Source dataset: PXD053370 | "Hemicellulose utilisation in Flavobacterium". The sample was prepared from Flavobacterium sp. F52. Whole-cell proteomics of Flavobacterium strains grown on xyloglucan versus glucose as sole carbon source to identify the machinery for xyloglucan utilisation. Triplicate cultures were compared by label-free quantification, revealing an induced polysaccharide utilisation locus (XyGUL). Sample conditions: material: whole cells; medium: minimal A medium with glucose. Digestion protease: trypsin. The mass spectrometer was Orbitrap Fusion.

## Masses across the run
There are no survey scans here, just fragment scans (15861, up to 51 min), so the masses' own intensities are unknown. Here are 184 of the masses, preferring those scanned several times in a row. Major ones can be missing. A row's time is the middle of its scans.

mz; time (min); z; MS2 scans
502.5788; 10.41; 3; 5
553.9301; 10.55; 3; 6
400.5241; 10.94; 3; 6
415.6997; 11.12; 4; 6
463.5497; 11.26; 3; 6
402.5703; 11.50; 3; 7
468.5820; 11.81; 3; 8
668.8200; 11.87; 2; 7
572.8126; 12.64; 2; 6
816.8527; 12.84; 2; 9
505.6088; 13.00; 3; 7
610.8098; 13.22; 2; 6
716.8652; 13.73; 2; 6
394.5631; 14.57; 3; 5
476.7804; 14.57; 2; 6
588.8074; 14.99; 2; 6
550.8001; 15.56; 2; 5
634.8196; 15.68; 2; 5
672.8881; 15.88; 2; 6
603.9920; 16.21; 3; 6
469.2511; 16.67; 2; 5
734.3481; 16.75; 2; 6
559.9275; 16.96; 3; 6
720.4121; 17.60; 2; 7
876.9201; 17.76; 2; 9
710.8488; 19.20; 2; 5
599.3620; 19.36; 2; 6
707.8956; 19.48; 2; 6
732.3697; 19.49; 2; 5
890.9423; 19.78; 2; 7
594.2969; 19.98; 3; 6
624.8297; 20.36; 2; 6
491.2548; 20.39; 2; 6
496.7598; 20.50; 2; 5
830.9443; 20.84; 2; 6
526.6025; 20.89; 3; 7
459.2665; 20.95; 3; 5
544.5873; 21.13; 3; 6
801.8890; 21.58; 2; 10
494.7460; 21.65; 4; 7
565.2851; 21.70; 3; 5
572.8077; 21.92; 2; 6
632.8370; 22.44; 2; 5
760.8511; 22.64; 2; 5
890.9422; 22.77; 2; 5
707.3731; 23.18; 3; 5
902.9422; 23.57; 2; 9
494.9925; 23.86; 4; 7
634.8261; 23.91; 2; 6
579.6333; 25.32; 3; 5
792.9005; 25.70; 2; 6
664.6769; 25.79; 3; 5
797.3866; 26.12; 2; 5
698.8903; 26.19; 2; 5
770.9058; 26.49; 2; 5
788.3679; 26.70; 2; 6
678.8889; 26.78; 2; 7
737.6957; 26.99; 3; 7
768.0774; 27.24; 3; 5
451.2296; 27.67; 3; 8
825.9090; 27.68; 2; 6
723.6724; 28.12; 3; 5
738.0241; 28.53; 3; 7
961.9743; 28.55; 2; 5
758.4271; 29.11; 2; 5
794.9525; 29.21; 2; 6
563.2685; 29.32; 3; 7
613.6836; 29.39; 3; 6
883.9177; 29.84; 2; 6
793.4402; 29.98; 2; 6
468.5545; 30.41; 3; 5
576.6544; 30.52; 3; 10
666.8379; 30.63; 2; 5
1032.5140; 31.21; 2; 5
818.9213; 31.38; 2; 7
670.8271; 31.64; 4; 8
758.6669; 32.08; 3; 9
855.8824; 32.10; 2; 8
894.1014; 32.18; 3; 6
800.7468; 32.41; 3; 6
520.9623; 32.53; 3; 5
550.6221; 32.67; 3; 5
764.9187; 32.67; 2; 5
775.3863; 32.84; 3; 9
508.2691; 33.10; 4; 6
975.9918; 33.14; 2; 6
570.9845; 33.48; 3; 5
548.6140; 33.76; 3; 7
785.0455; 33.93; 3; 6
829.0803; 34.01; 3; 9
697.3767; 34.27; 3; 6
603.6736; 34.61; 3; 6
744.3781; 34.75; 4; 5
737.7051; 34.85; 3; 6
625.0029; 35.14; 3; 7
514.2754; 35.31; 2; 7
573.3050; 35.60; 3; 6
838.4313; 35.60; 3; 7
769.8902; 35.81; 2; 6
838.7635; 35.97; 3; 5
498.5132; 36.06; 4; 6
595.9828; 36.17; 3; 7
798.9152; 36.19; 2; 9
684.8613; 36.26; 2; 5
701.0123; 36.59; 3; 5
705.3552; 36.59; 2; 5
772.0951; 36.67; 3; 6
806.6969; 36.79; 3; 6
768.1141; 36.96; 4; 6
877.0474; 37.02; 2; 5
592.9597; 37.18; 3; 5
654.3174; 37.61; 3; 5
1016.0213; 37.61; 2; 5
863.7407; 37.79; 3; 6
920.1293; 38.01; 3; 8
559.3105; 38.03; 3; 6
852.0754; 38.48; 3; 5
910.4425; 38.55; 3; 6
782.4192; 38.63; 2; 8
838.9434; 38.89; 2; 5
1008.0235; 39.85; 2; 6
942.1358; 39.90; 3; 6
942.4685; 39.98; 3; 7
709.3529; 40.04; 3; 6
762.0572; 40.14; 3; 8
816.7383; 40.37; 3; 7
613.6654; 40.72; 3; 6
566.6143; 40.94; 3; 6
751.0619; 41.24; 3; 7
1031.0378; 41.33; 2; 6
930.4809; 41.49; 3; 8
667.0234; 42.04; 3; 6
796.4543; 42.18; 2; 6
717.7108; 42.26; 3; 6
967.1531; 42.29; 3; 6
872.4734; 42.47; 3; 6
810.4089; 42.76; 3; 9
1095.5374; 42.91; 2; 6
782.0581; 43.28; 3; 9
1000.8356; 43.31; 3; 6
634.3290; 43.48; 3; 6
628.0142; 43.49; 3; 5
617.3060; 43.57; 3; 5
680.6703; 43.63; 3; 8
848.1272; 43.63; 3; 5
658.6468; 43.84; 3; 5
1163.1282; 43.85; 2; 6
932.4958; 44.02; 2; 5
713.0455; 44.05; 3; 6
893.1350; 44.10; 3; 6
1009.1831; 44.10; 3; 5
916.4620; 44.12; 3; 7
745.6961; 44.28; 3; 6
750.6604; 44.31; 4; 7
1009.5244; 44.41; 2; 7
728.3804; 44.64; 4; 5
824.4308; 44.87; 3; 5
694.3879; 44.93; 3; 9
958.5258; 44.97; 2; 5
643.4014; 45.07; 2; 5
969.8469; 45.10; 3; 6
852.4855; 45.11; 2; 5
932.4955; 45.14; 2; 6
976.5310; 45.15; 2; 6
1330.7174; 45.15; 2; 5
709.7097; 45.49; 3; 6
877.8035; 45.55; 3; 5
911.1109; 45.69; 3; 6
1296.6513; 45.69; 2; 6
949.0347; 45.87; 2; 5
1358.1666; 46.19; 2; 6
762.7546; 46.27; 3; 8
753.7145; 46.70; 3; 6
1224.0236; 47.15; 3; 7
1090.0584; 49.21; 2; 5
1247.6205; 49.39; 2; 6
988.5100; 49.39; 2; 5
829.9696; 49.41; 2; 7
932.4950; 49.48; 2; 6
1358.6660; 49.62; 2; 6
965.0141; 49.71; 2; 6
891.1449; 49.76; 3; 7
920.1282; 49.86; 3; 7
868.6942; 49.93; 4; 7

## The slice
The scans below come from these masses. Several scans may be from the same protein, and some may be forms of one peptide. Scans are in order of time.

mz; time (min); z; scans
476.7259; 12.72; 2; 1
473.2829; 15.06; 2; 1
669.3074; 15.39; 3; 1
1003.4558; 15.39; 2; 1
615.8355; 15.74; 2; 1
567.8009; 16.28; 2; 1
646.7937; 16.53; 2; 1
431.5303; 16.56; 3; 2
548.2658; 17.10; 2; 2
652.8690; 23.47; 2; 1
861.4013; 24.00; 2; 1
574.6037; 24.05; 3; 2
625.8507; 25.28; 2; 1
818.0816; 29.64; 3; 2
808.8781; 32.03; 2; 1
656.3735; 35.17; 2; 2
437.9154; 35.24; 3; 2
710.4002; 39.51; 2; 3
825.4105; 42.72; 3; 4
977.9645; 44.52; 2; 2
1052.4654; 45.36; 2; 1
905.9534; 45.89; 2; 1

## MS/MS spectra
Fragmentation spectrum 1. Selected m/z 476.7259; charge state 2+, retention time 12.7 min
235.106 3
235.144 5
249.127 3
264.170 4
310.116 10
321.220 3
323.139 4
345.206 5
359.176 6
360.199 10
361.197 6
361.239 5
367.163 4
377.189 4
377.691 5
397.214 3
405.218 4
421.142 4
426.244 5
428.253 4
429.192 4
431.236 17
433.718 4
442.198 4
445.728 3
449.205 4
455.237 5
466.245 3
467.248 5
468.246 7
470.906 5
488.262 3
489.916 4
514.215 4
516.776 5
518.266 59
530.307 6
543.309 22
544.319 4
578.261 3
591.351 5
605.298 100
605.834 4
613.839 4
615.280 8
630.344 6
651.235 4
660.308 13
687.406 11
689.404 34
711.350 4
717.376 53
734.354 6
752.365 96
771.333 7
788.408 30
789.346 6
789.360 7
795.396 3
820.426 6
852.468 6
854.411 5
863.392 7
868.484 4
Call: AEFSSANAR 0.99
Interpreted peaks: y3 = 360.199; y4 = 431.236; y5 = 518.266; y6 = 605.298; y7-H2O = 734.354; y7 = 752.365; y8-H2O = 863.392
Probably co-isolated: YASSPEAVK (2+, m/z 476.24): b2 = 235.106; y5 = 543.309; y6 = 630.344; y7 = 717.376; y8 = 788.408

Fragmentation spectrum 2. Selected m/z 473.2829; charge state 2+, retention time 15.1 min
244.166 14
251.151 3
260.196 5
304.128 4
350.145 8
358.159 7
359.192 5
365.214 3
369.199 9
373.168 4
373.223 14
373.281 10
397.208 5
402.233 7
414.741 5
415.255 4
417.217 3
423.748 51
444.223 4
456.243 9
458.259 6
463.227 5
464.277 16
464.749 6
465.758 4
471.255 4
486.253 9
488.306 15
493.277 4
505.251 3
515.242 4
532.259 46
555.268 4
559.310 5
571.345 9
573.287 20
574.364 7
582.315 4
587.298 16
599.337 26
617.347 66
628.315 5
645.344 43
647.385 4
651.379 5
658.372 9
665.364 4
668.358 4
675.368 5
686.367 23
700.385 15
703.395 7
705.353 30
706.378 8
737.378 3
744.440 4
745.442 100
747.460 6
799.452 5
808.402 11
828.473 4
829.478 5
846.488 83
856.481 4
Call: VTKEDILK 0.99
Source protein: Dihydrolipoamide acetyltransferase component of pyruvate dehydrogenase complex (odhB, A0AAC9D155, Flavobacterium anhuiense)
Interpreted peaks: y2 = 260.196; EDI internal = 358.159; TKE internal = 359.192; KED internal = 373.168; y6^2 = 373.223; y3 = 373.281; y7-H2O^2 = 414.741; y7^2 = 423.748; b4 = 458.259; precursor-H2O^2 = 464.277; KEDI internal = 486.253; y4 = 488.306; b5 = 573.287; y5-H2O = 599.337; y5 = 617.347; a6 = 658.372; b6-H2O = 668.358; b6 = 686.367; y6 = 745.442; b7 = 799.452; y7-H2O = 828.473; y7 = 846.488

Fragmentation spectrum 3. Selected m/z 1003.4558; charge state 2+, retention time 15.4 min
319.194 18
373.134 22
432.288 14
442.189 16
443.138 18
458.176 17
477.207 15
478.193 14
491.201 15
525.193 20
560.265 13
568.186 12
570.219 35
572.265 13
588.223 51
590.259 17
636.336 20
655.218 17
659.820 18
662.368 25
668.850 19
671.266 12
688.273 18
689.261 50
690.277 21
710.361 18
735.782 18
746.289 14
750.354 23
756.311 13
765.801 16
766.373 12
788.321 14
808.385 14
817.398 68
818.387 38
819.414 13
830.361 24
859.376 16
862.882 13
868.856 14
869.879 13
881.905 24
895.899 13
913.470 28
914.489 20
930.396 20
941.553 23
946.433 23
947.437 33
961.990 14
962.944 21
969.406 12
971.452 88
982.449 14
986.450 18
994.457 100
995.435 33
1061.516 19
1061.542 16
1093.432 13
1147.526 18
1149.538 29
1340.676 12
Call: NEESQTGLSM[Oxidation]GGHTEITAK 0.99
Source protein: 3-ketoacyl-CoA thiolase (fadI, A0AAC9D632, Flavobacterium anhuiense)
Interpreted peaks: y3 = 319.194; b3 = 373.134; y4 = 432.288; b4-NH3 = 443.138; b5-H2O = 570.219; b5 = 588.223; y6 = 662.368; b6-H2O = 671.266; b6 = 689.261; b7 = 746.289; y16-H2O^2 = 808.385; y16^2 = 817.398; b8 = 859.376; y17^2 = 881.905; y9 = 913.470; b18^2 = 930.396; y18^2 = 946.433; precursor-CH4SO^2 = 971.452; precursor-H2O^2 = 994.457; b10 = 1093.432; y11 = 1147.526

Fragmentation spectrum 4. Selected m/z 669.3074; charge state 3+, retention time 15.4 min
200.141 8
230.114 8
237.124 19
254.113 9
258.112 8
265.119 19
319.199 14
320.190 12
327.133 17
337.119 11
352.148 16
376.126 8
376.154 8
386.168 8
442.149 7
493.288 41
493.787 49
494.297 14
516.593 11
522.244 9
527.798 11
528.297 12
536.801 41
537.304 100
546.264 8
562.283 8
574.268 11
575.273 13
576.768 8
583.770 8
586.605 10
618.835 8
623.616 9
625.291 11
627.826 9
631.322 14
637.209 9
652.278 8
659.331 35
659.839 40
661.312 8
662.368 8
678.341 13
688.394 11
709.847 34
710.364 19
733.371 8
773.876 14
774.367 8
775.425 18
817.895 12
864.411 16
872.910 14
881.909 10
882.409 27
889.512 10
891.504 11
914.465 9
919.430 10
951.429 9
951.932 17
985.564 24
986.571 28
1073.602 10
The same neutral mass as scan 3, in a different charge state and at about the same time. Shared peaks include scan 3's y3, y6 and y17^2.
Call: NEESQTGLSM[Oxidation]GGHTEITAK 0.90
Source protein: 3-ketoacyl-CoA thiolase (fadI, A0AAC9D632, Flavobacterium anhuiense)
Interpreted peaks: y3 = 319.199; b4-H2O = 442.149; y10-NH3^2 = 522.244; y11^2 = 574.268; y13^2 = 659.331; y6 = 662.368; y14^2 = 709.847; y15^2 = 773.876; y17-H2O^2 = 872.910; y17^2 = 881.909
Probably co-isolated: TYSPISGQEVKK (2+, m/z 668.86): b2 = 265.119; b3 = 352.148; b5 = 562.283; y6 = 688.394; y7 = 775.425; y9 = 985.564

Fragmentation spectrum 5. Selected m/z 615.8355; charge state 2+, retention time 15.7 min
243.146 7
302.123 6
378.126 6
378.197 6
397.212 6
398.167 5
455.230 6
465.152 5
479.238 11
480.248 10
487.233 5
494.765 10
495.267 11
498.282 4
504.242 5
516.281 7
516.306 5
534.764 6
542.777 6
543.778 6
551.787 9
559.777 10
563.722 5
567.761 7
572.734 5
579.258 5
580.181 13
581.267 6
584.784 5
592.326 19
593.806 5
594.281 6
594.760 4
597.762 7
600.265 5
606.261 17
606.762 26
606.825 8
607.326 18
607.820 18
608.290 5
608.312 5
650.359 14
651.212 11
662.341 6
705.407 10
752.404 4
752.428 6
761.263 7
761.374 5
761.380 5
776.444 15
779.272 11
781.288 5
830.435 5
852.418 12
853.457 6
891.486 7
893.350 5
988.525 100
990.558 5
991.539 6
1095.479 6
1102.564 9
Call: KNPDAILTSGSK 0.99
Source protein: SnoaL-like domain protein (BB050_00681, A0AAC9CXD3, Flavobacterium anhuiense)
Interpreted peaks: b2 = 243.146; y4 = 378.197; NPDA internal = 398.167; b4 = 455.230; y5 = 479.238; y10^2 = 494.765; y10^2 iso1 = 495.267; b11^2 = 542.777; y11^2 = 551.787; y6 = 592.326; precursor-H2O^2 = 606.825; precursor-NH3^2 = 607.326; y7 = 705.407; b7 = 752.428; y8 = 776.444; b8 = 853.457; y9 = 891.486; y10 = 988.525; y11 = 1102.564

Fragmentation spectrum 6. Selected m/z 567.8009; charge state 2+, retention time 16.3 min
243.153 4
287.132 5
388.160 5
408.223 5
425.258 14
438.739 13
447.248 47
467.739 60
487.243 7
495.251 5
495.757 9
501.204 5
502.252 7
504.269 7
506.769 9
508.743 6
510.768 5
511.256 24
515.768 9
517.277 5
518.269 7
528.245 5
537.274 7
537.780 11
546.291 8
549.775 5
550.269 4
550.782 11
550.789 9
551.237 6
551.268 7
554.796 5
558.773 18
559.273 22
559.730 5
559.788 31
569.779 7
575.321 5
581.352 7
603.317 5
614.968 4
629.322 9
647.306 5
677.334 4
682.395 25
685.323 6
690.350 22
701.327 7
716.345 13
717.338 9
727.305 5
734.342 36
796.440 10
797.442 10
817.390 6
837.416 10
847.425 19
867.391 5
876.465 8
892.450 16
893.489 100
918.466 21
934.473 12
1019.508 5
Call: ISPFDSNAKR 0.90
Source protein: Peptide chain release factor 2 (prfB_1, A0A444VTT9, Flavobacterium anhuiense)
Interpreted peaks: y8^2 = 467.739; y9-H2O^2 = 502.252; y9^2 = 511.256; y5 = 575.321; b6 = 647.306; y6 = 690.350; y7 = 837.416; y8 = 934.473

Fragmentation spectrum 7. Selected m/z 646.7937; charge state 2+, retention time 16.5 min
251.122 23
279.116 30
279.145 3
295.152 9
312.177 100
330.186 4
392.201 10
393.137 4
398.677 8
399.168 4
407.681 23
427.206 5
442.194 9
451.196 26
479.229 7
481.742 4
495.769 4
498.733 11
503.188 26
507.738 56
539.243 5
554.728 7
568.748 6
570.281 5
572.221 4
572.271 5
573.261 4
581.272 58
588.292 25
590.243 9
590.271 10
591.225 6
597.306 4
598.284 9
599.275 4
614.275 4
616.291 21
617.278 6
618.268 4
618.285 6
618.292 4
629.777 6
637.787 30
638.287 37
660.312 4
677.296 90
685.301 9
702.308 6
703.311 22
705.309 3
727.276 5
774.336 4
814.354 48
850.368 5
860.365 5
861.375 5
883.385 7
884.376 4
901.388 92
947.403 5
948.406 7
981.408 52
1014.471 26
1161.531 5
Call: MFLSHSYDHR 0.99
Source protein: Dihydrolipoamide acetyltransferase component of pyruvate dehydrogenase complex (odhB, A0AAC9D155, Flavobacterium anhuiense)
Interpreted peaks: a2 = 251.122; b2 = 279.116; y2-NH3 = 295.152; y2 = 312.177; b3 = 392.201; y6-H2O^2 = 398.677; y6-NH3^2 = 399.168; y6^2 = 407.681; y3 = 427.206; y7-H2O^2 = 442.194; y7^2 = 451.196; b4 = 479.229; y8-H2O^2 = 498.733; HSYD internal = 503.188; y8^2 = 507.738; y9-H2O^2 = 572.271; y9^2 = 581.272; a5 = 588.292; y4 = 590.271; b5-H2O = 598.284; b5 = 616.291; precursor-H2O^2 = 637.787; precursor-NH3^2 = 638.287; y5 = 677.296; b6-H2O = 685.301; b6 = 703.311; y6 = 814.354; y7-H2O = 883.385; y7 = 901.388; b8 = 981.408; y8 = 1014.471; y9 = 1161.531

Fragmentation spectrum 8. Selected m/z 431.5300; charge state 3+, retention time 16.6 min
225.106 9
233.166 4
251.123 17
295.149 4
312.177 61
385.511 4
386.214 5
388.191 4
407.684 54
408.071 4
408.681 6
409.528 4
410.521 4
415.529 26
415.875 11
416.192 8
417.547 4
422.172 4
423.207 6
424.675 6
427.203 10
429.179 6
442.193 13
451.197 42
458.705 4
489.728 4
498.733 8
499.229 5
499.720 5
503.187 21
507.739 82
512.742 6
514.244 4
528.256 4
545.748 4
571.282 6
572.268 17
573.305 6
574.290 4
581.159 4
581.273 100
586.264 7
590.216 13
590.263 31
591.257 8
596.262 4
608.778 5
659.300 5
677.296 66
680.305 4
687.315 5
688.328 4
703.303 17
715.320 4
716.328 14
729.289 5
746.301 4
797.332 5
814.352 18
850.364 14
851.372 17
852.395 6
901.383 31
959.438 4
The same neutral mass as scan 7, in a different charge state and at about the same time. Shared peaks include that scan's y4, y5, y6, y6^2, y7, y7^2, y8^2 and y9^2.
Call: MFLSHSYDHR 0.99
Source protein: Dihydrolipoamide acetyltransferase component of pyruvate dehydrogenase complex (odhB, A0AAC9D155, Flavobacterium anhuiense)
Interpreted peaks: a2 = 251.123; y2-NH3 = 295.149; y2 = 312.177; y6^2 = 407.684; y3 = 427.203; y7-H2O^2 = 442.193; y7^2 = 451.197; y8-H2O^2 = 498.733; y8-NH3^2 = 499.229; HSYD internal = 503.187; y8^2 = 507.739; y9^2 = 581.273; y4 = 590.263; y5 = 677.296; y6-NH3 = 797.332; y6 = 814.352; y7 = 901.383

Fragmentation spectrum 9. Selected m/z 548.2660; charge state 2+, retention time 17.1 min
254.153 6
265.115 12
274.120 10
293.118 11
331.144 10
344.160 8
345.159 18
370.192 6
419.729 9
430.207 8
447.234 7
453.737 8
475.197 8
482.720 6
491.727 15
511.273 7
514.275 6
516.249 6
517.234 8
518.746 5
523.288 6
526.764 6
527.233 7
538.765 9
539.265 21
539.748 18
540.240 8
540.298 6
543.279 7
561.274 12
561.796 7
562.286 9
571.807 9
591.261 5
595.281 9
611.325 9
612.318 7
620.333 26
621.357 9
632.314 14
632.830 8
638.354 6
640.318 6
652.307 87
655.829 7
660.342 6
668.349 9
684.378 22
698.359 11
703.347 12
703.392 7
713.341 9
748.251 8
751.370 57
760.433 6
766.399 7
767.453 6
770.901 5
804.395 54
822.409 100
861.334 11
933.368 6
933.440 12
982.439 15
Call: IC[Carbamidomethyl]AVGTTSMR 0.99
Source protein: S-adenosylmethionine:tRNA ribosyltransferase-isomerase (queA, A0A1G5K634, Flavobacterium anhuiense)
Interpreted peaks: b2 = 274.120; C[Carbamidomethyl]AV internal = 331.144; b3 = 345.159; y9-H2O^2 = 482.720; y9^2 = 491.727; precursor-H2O^2 = 539.265; precursor-NH3^2 = 539.748; y5 = 595.281; y6 = 652.307; b7 = 703.347; y7 = 751.370; y8-H2O = 804.395; y8 = 822.409; y9 = 982.439

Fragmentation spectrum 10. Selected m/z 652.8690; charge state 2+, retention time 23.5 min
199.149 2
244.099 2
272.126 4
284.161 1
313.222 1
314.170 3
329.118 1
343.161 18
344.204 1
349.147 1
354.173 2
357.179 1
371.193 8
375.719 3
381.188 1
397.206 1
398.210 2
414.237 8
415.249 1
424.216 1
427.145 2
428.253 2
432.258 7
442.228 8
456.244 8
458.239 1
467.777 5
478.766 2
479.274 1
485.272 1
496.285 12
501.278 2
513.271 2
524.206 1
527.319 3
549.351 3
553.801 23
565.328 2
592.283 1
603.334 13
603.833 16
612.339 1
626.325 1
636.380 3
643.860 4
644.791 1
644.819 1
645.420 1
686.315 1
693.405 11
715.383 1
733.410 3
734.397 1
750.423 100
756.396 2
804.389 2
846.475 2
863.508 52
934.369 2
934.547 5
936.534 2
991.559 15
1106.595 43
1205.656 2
Call: VVDGALGGSFVKR 0.99
Source protein: Dihydrolipoamide acetyltransferase component of pyruvate dehydrogenase complex (odhB, A0AAC9D155, Flavobacterium anhuiense)
Interpreted peaks: VDG internal = 272.126; b3 = 314.170; VDGA internal = 343.161; DGAL internal = 357.179; b4 = 371.193; y7^2 = 375.719; a5 = 414.237; b5-H2O = 424.216; y8^2 = 432.258; b5 = 442.228; y9^2 = 467.777; y10^2 = 496.285; y4 = 549.351; y11^2 = 553.801; y12^2 = 603.334; y12^2 iso1 = 603.833; b7 = 612.339; y5 = 636.380; precursor-H2O^2 = 643.860; y6 = 693.405; y7-NH3 = 733.410; y7 = 750.423; b9 = 756.396; y8-NH3 = 846.475; y8 = 863.508; y9 = 934.547; y10 = 991.559; y11 = 1106.595; y12 = 1205.656

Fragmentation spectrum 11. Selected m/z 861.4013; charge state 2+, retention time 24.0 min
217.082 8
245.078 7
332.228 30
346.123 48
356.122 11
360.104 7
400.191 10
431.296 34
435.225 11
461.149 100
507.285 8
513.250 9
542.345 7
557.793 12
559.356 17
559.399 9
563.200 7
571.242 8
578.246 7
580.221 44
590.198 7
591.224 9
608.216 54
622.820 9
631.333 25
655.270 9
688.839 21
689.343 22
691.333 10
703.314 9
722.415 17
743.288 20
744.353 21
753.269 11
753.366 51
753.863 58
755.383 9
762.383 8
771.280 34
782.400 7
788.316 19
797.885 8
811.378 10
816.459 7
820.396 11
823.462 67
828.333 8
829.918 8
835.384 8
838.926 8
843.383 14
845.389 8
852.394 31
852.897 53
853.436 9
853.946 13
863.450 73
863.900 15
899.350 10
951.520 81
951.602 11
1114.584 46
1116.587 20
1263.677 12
Call: SDEEFYQTYQVGKK 0.90 / SEDEFYQTYQVGKK 0.05
Source protein: TM2 domain-containing membrane protein YozV (SAMN02927916_1048, A0ABY0LCJ1, Flavobacterium anhuiense)
Interpreted peaks (first sequence): y3 = 332.228; y4 = 431.296; b4 = 461.149; y9^2 = 557.793; y5 = 559.356; a5 = 580.221; b5 = 608.216; y10-NH3^2 = 622.820; y10^2 = 631.333; y6 = 722.415; a6 = 743.288; b6-H2O = 753.269; b6 = 771.280; y7 = 823.462; precursor-H2O^2 = 852.394; precursor-NH3^2 = 852.897; y8 = 951.520; y9 = 1114.584

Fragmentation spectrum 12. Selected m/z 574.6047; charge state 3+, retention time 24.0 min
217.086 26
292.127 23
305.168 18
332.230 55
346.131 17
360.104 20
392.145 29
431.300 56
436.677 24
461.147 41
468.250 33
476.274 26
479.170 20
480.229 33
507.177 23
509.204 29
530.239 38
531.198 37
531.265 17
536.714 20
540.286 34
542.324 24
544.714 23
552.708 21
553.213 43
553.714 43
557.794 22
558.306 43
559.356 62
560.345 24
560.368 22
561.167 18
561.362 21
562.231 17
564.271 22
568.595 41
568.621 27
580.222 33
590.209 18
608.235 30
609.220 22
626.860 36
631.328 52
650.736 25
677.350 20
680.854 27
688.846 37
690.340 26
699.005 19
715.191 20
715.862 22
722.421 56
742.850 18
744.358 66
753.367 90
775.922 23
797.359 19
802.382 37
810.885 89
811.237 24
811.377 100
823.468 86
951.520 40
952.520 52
Same neutral mass as scan 11, in a different charge state and at about the same time. The peaks in common include that scan's y3, y4, y5, y6, y7, y8, y9^2 and y10^2.
Call: SDEEFYQTYQVGKK 0.95
Source protein: TM2 domain-containing membrane protein YozV (SAMN02927916_1048, A0ABY0LCJ1, Flavobacterium anhuiense)
Interpreted peaks: y3 = 332.230; y4 = 431.300; b4 = 461.147; y8^2 = 476.274; y5-NH3 = 542.324; y9^2 = 557.794; y5 = 559.356; precursor-H2O^3 = 568.595; b5-H2O = 590.209; y10^2 = 631.328; y6 = 722.421; y7 = 823.468; y8 = 951.520

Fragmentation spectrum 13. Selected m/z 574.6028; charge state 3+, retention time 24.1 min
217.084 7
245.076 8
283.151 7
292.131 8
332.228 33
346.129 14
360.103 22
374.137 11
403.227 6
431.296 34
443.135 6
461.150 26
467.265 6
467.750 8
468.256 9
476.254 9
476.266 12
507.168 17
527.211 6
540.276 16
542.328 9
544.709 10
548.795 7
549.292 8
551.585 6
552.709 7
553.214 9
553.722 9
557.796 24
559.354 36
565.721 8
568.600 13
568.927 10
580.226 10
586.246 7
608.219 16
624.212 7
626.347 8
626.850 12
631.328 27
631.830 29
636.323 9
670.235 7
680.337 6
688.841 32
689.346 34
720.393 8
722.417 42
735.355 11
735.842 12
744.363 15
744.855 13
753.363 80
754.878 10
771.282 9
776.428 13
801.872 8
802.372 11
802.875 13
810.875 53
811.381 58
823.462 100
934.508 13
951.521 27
The same neutral mass as scan 11, in a different charge state and at about the same time. Shared peaks include that scan's y3, y4, y5, y6, y7, y8, y9^2 and y10^2.
Call: SDEEFYQTYQVGKK 0.95
Source protein: TM2 domain-containing membrane protein YozV (SAMN02927916_1048, A0ABY0LCJ1, Flavobacterium anhuiense)
Interpreted peaks: DE internal = 245.076; y3 = 332.228; y7-H2O^2 = 403.227; y4 = 431.296; b4-H2O = 443.135; b4 = 461.150; y8-H2O^2 = 467.265; y8-NH3^2 = 467.750; y8-NH3^2 iso1 = 468.256; y8^2 = 476.266; y5-NH3 = 542.328; y9-H2O^2 = 548.795; y9-H2O^2 iso1 = 549.292; y9^2 = 557.796; y5 = 559.354; precursor-H2O^3 = 568.600; precursor-NH3^3 = 568.927; a5 = 580.226; b5 = 608.219; y10^2 = 631.328; y10^2 iso1 = 631.830; y6 = 722.417; b6 = 771.282; y7 = 823.462; y8 = 951.521

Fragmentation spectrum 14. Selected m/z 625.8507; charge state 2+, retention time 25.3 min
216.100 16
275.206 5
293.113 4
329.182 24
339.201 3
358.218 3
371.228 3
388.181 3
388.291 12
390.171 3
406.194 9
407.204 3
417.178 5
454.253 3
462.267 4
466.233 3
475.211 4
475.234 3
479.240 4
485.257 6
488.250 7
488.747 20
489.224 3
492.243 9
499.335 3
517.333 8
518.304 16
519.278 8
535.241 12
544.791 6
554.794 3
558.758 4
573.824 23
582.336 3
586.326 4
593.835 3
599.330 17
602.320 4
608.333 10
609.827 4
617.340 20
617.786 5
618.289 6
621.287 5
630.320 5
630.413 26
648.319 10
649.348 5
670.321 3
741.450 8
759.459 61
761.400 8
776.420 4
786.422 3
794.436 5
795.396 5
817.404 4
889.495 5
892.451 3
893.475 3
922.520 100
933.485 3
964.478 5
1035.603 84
Call: SQLYEIELKK 0.99
Source protein: Peptide chain release factor 2 (prfB_1, A0A444VTT9, Flavobacterium anhuiense)
Interpreted peaks: y2 = 275.206; YE internal = 293.113; b3 = 329.182; y6-H2O^2 = 371.228; y3 = 388.291; LYE internal = 406.194; EIEL internal = 485.257; b4 = 492.243; y4 = 517.333; y8^2 = 518.304; LYEI internal = 519.278; YEIE internal = 535.241; y9-NH3^2 = 573.824; y9^2 = 582.336; precursor-NH3^2 = 617.340; b5 = 621.287; y5 = 630.413; y6-H2O = 741.450; y6 = 759.459; y7 = 922.520; y8 = 1035.603

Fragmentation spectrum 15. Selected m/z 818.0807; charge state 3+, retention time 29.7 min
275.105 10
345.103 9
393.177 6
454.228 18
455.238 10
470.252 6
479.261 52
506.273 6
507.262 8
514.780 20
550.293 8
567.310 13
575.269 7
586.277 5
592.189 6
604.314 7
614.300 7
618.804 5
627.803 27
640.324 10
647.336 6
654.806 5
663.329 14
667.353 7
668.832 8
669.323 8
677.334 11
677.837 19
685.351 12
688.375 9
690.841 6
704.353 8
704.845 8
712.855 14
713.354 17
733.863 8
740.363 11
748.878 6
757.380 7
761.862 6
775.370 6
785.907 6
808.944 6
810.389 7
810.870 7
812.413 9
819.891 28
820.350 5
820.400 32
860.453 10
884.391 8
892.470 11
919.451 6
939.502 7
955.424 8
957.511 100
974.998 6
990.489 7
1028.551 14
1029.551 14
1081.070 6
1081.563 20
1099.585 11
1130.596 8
Call: YQTIYAKEEGAVAAPTAGLHFSK 0.90
Source protein: S-adenosylmethionine:tRNA ribosyltransferase-isomerase (queA, A0A1G5K634, Flavobacterium anhuiense)
Interpreted peaks: b2-NH3 = 275.105; b3 = 393.177; GLHF internal = 455.238; y9-H2O^2 = 470.252; y9^2 = 479.261; y10-NH3^2 = 506.273; y10^2 = 514.780; y11^2 = 550.293; b11-H2O^2 = 618.804; b11^2 = 627.803; b12-NH3^2 = 668.832; b5 = 669.323; b12^2 = 677.334; y6 = 688.375; b13-NH3^2 = 704.353; b13^2 = 712.855; b13^2 iso1 = 713.354; b6 = 740.363; precursor-NH3^3 = 812.413; y8 = 860.453; y18^2 = 892.470; y9-H2O = 939.502; y9 = 957.511; y10 = 1028.551; y10 iso1 = 1029.551; y21^2 = 1081.070; y11-H2O = 1081.563; y11 = 1099.585

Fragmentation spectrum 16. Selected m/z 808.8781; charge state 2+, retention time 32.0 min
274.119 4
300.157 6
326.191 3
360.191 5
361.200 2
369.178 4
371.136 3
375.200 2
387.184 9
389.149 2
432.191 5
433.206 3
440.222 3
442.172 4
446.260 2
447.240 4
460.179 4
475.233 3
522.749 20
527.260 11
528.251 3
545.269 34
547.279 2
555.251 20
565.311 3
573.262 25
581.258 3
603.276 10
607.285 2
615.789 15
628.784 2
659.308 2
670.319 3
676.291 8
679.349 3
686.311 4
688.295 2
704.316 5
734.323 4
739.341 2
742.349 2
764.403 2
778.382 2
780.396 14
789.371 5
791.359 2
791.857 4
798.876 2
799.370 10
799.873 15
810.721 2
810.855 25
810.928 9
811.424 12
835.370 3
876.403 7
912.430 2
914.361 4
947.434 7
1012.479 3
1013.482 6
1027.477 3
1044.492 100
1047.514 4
Call: IADSWPASIDDAEAR 0.99
Source protein: Nucleoside-diphosphate-sugar epimerase (SAMN02927916_0725, A0ABY0L977, Flavobacterium anhuiense)
Interpreted peaks: SW internal = 274.119; b3 = 300.157; b4-H2O = 369.178; y3 = 375.200; b4 = 387.184; ADSW internal = 460.179; y10^2 = 522.749; a5 = 545.269; b5-H2O = 555.251; b5 = 573.262; y11-NH3^2 = 607.285; y11^2 = 615.789; y12^2 = 659.308; b6 = 670.319; y6 = 676.291; y7 = 789.371; precursor-H2O^2 = 799.873; y8 = 876.403; y9 = 947.434; y10-NH3 = 1027.477; y10 = 1044.492

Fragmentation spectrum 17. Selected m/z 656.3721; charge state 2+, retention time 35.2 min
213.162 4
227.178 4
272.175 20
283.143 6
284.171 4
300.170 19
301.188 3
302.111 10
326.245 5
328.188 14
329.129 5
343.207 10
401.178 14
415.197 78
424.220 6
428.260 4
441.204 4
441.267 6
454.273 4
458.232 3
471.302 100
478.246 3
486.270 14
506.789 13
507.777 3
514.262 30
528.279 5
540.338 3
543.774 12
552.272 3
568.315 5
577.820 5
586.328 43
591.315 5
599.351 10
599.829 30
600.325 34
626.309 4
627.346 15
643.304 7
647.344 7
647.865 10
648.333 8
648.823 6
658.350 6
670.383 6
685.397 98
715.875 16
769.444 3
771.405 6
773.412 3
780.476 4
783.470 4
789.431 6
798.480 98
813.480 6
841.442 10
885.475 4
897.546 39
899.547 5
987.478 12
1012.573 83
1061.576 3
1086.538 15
Call: LWDVLVDPARK 0.99
Source protein: S-adenosylmethionine:tRNA ribosyltransferase-isomerase (queA, A0A1G5K634, Flavobacterium anhuiense)
Interpreted peaks: a2 = 272.175; b2 = 300.170; WD internal = 302.111; DVL internal = 328.188; WDV internal = 401.178; b3 = 415.197; y4-NH3 = 454.273; y4 = 471.302; a4 = 486.270; y9^2 = 506.789; b4 = 514.262; y5-H2O = 568.315; y5 = 586.328; y10-NH3^2 = 591.315; a5 = 599.351; y10^2 = 599.829; y10^2 iso1 = 600.325; b5 = 627.346; precursor-NH3^2 = 647.865; y6 = 685.397; y7-H2O = 780.476; y7 = 798.480; b7 = 841.442; y8 = 897.546; y9 = 1012.573

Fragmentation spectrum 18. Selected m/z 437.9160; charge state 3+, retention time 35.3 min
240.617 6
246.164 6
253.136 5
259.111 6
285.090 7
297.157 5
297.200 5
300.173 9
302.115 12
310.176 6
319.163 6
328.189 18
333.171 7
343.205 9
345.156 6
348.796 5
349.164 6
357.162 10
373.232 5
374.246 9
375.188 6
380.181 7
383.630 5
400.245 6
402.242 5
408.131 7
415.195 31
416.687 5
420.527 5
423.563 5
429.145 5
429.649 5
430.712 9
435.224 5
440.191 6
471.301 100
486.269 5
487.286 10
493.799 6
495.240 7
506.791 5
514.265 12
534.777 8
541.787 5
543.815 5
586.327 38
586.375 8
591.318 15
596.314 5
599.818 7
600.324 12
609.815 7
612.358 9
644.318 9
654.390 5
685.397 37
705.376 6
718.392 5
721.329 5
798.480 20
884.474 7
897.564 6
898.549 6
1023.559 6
Same neutral mass as scan 17, in a different charge state and at about the same time. Recurring here: scan 17's b3, b4, y4, y5, y6, y7, y8 and y9^2.
Call: LWDVLVDPARK 0.99
Source protein: S-adenosylmethionine:tRNA ribosyltransferase-isomerase (queA, A0A1G5K634, Flavobacterium anhuiense)
Interpreted peaks: b2 = 300.173; WD internal = 302.115; y6^2 = 343.205; y3 = 374.246; b3 = 415.195; y4 = 471.301; a4 = 486.269; y9^2 = 506.791; b4 = 514.265; y5 = 586.327; y10-NH3^2 = 591.318; y6 = 685.397; y7 = 798.480; y8 = 897.564

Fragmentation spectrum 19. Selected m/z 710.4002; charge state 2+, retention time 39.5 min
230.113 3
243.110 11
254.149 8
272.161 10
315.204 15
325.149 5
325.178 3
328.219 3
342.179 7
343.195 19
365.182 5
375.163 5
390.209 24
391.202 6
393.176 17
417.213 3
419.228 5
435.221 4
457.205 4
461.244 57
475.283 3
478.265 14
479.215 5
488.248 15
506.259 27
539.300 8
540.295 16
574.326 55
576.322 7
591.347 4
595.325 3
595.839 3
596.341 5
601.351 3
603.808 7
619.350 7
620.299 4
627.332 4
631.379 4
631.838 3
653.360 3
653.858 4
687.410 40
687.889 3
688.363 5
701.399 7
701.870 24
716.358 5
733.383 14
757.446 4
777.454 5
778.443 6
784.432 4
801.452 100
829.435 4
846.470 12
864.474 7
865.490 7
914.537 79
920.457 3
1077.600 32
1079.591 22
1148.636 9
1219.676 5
Call: ISAAYLNLLASQR 0.99
Source protein: Outer membrane efflux protein (BB050_03201, A0AAC9D2A0, Flavobacterium anhuiense)
Interpreted peaks: SAA internal = 230.113; b3-H2O = 254.149; b3 = 272.161; b4 = 343.195; y3 = 390.209; SAAY internal = 393.176; AAYL internal = 419.228; y4 = 461.244; a5 = 478.265; b5-H2O = 488.248; b5 = 506.259; y9^2 = 539.300; y5 = 574.326; a6 = 591.347; b6 = 619.350; y12^2 = 653.858; y6 = 687.410; precursor-H2O^2 = 701.399; b7-NH3 = 716.358; b7 = 733.383; y7-NH3 = 784.432; y7 = 801.452; b8-NH3 = 829.435; b8 = 846.470; y8 = 914.537; y9 = 1077.600; y10 = 1148.636; y11 = 1219.676

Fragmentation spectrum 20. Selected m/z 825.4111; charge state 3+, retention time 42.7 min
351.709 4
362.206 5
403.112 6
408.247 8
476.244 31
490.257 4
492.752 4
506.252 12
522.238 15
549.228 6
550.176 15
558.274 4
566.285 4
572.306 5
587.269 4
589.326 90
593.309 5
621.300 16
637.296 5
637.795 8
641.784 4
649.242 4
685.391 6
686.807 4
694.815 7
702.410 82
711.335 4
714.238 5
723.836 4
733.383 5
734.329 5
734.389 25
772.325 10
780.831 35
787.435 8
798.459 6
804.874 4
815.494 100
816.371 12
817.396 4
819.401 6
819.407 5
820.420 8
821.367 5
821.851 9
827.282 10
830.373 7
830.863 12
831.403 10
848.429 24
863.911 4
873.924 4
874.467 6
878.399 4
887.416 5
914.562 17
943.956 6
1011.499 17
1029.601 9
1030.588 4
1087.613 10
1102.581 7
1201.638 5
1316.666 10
Call: MFKDVINYFDDGDVLILNNTK 0.99
Source protein: S-adenosylmethionine:tRNA ribosyltransferase-isomerase (queA, A0A1G5K634, Flavobacterium anhuiense)
Interpreted peaks: y6^2 = 351.709; y3 = 362.206; y7^2 = 408.247; y4 = 476.244; b8^2 = 506.252; b4 = 522.238; y5-NH3 = 572.306; y5 = 589.326; a5 = 593.309; b5 = 621.300; b10^2 = 637.296; y6-NH3 = 685.391; b11^2 = 694.815; y6 = 702.410; b6 = 734.389; b13-NH3^2 = 772.325; b13^2 = 780.831; y7-NH3 = 798.459; y7 = 815.494; precursor-H2O^3 = 819.407; b14-H2O^2 = 821.367; b14-NH3^2 = 821.851; b14^2 = 830.373; b7-NH3 = 831.403; b7 = 848.429; b15-NH3^2 = 878.399; y8 = 914.562; b8 = 1011.499; y9 = 1029.601; y11 = 1201.638; y12 = 1316.666
Probably co-isolated: YGDGGVDLSPIADLMK (2+, m/z 825.91): b6 = 549.228; y7 = 787.435; y8 = 874.467; y10 = 1102.581

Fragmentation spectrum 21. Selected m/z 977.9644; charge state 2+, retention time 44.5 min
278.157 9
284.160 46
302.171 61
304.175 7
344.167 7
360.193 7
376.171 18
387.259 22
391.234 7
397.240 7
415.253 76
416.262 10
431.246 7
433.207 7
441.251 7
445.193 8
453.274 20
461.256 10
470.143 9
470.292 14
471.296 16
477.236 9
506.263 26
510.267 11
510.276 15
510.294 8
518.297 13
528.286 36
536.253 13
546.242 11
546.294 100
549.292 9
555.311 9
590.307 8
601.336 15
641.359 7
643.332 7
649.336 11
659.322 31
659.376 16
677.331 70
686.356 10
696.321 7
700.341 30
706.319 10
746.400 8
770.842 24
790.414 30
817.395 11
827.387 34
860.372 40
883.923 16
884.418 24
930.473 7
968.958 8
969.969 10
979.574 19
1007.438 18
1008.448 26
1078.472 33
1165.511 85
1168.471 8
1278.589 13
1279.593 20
Call: STLLMMISAFC[Carbamidomethyl]GHDLMK 0.99
Source protein: S-adenosylmethionine:tRNA ribosyltransferase-isomerase (queA, A0A1G5K634, Flavobacterium anhuiense)
Interpreted peaks: y2 = 278.157; b3-H2O = 284.160; b3 = 302.171; LMM internal = 376.171; a4 = 387.259; y3 = 391.234; b4-H2O = 397.240; b4 = 415.253; C[Carbamidomethyl]GHD internal = 470.143; y4 = 506.263; a5 = 518.297; b5-H2O = 528.286; b5 = 546.294; a6 = 649.336; b6-H2O = 659.322; b6 = 677.331; y12-H2O^2 = 696.321; y6 = 700.341; y13^2 = 770.842; b7 = 790.414; y14^2 = 827.387; y7 = 860.372; y15^2 = 883.923; y15^2 iso1 = 884.418; b9-H2O = 930.473; precursor-H2O^2 = 968.958; y8 = 1007.438; y9 = 1078.472; y10 = 1165.511; y11 = 1278.589

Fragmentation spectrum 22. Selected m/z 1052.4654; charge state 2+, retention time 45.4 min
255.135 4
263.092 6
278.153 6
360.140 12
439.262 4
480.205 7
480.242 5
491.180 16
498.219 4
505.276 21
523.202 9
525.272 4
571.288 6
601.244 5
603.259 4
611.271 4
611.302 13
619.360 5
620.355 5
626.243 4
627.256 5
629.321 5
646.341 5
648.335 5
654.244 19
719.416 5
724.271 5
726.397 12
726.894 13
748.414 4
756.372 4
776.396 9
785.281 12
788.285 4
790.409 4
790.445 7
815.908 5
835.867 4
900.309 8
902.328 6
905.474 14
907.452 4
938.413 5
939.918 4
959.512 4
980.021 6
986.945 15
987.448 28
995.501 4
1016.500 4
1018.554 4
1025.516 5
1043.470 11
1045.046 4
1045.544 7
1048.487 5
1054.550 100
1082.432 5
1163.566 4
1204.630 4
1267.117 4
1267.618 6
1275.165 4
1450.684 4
Call: MPMMYMDDAIDATINIMK 0.99
Source protein: Nucleoside-diphosphate-sugar epimerase (SAMN02927916_0725, A0ABY0L977, Flavobacterium anhuiense)
Interpreted peaks: y2 = 278.153; b3 = 360.140; b4 = 491.180; y4 = 505.276; PMMY internal = 523.202; a5 = 626.243; b5 = 654.244; y6 = 719.416; b6 = 785.281; y7 = 790.445; b7 = 900.309; y8 = 905.474; y16^2 = 938.413; y17^2 = 986.945; y17^2 iso1 = 987.448; y9 = 1018.554; precursor-H2O^2 = 1043.470; y11 = 1204.630; y13 = 1450.684

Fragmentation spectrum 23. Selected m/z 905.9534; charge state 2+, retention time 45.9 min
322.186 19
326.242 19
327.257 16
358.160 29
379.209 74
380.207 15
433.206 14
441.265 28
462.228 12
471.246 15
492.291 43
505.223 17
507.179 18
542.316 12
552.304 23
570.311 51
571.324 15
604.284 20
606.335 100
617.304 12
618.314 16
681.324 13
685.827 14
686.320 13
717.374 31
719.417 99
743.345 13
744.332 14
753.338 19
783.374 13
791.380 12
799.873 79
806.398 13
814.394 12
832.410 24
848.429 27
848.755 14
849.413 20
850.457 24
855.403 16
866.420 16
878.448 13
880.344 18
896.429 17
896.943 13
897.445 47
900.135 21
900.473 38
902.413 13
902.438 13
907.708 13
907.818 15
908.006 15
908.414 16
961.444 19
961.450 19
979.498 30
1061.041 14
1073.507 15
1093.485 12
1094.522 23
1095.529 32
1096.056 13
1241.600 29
Call: LVIDEFDEMLNLGFR 0.99
Source protein: DEAD/DEAH box helicase (NU08_3610, A0A444VUD5, Flavobacterium anhuiense)
Interpreted peaks: y2 = 322.186; b3 = 326.242; IDE internal = 358.160; y3 = 379.209; b4 = 441.265; y4 = 492.291; IDEF internal = 505.223; a5 = 542.316; b5-H2O = 552.304; b5 = 570.311; y5 = 606.335; y11^2 = 685.827; b6 = 717.374; y6 = 719.417; y12^2 = 743.345; y13^2 = 799.873; b7-H2O = 814.394; b7 = 832.410; y14^2 = 849.413; y7 = 850.457; precursor-H2O^2 = 896.943; precursor-NH3^2 = 897.445; b8 = 961.450; y8 = 979.498; y9 = 1094.522; y10 = 1241.600

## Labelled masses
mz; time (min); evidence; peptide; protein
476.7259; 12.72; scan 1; AEFSSANAR; -
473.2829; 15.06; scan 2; VTKEDILK; odhB
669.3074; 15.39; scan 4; NEESQTGLSM[Oxidation]GGHTEITAK; fadI
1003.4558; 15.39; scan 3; NEESQTGLSM[Oxidation]GGHTEITAK; fadI
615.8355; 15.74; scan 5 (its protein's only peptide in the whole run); KNPDAILTSGSK; SnoaL-like domain protein (A0AAC9CXD3) (rests on one peptide)
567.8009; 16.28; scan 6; ISPFDSNAKR; Peptide chain release factor 2 (A0A444VTT9)
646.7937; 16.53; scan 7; MFLSHSYDHR; odhB
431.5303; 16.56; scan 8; MFLSHSYDHR; odhB
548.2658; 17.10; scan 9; IC[Carbamidomethyl]AVGTTSMR; queA
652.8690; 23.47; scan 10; VVDGALGGSFVKR; odhB
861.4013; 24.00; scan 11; SDEEFYQTYQVGKK; TM2 domain-containing membrane protein YozV (A0ABY0LCJ1)
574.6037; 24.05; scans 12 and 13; SDEEFYQTYQVGKK; TM2 domain-containing membrane protein YozV (A0ABY0LCJ1)
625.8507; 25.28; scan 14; SQLYEIELKK; Peptide chain release factor 2 (A0A444VTT9)
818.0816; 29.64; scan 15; YQTIYAKEEGAVAAPTAGLHFSK; queA
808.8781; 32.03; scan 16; IADSWPASIDDAEAR; Nucleoside-diphosphate-sugar epimerase (A0ABY0L977)
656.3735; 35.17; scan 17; LWDVLVDPARK; queA
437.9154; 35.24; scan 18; LWDVLVDPARK; queA
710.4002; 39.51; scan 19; ISAAYLNLLASQR; Outer membrane efflux protein (A0AAC9D2A0)
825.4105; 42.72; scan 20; MFKDVINYFDDGDVLILNNTK; queA
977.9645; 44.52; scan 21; STLLMMISAFC[Carbamidomethyl]GHDLMK; queA
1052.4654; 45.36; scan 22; MPMMYMDDAIDATINIMK; Nucleoside-diphosphate-sugar epimerase (A0ABY0L977)
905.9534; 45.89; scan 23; LVIDEFDEMLNLGFR; DEAD/DEAH box helicase (A0A444VUD5)

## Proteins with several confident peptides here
- Scans 2, 7, 8 and 10: 3 peptides of Dihydrolipoamide acetyltransferase component of pyruvate dehydrogenase complex (odhB, A0AAC9D155, Flavobacterium anhuiense). These scans cover residues 158-165 and 416-438 of its 452 residues.
- Scans 6 and 14: 2 peptides of Peptide chain release factor 2 (prfB_1, A0A444VTT9, Flavobacterium anhuiense). These scans cover residues 106-115 and 195-204 of its 273 residues.
- Scans 9, 15, 17, 18, 20 and 21: 5 peptides of S-adenosylmethionine:tRNA ribosyltransferase-isomerase (queA, A0A1G5K634, Flavobacterium anhuiense). These scans cover residues 42-62, 93-103, 172-194, 257-266 and 310-326 of its 349 residues.
- Scans 16 and 22: 2 peptides of Nucleoside-diphosphate-sugar epimerase (SAMN02927916_0725, A0ABY0L977, Flavobacterium anhuiense). These scans cover residues 211-228 and 275-289 of its 312 residues.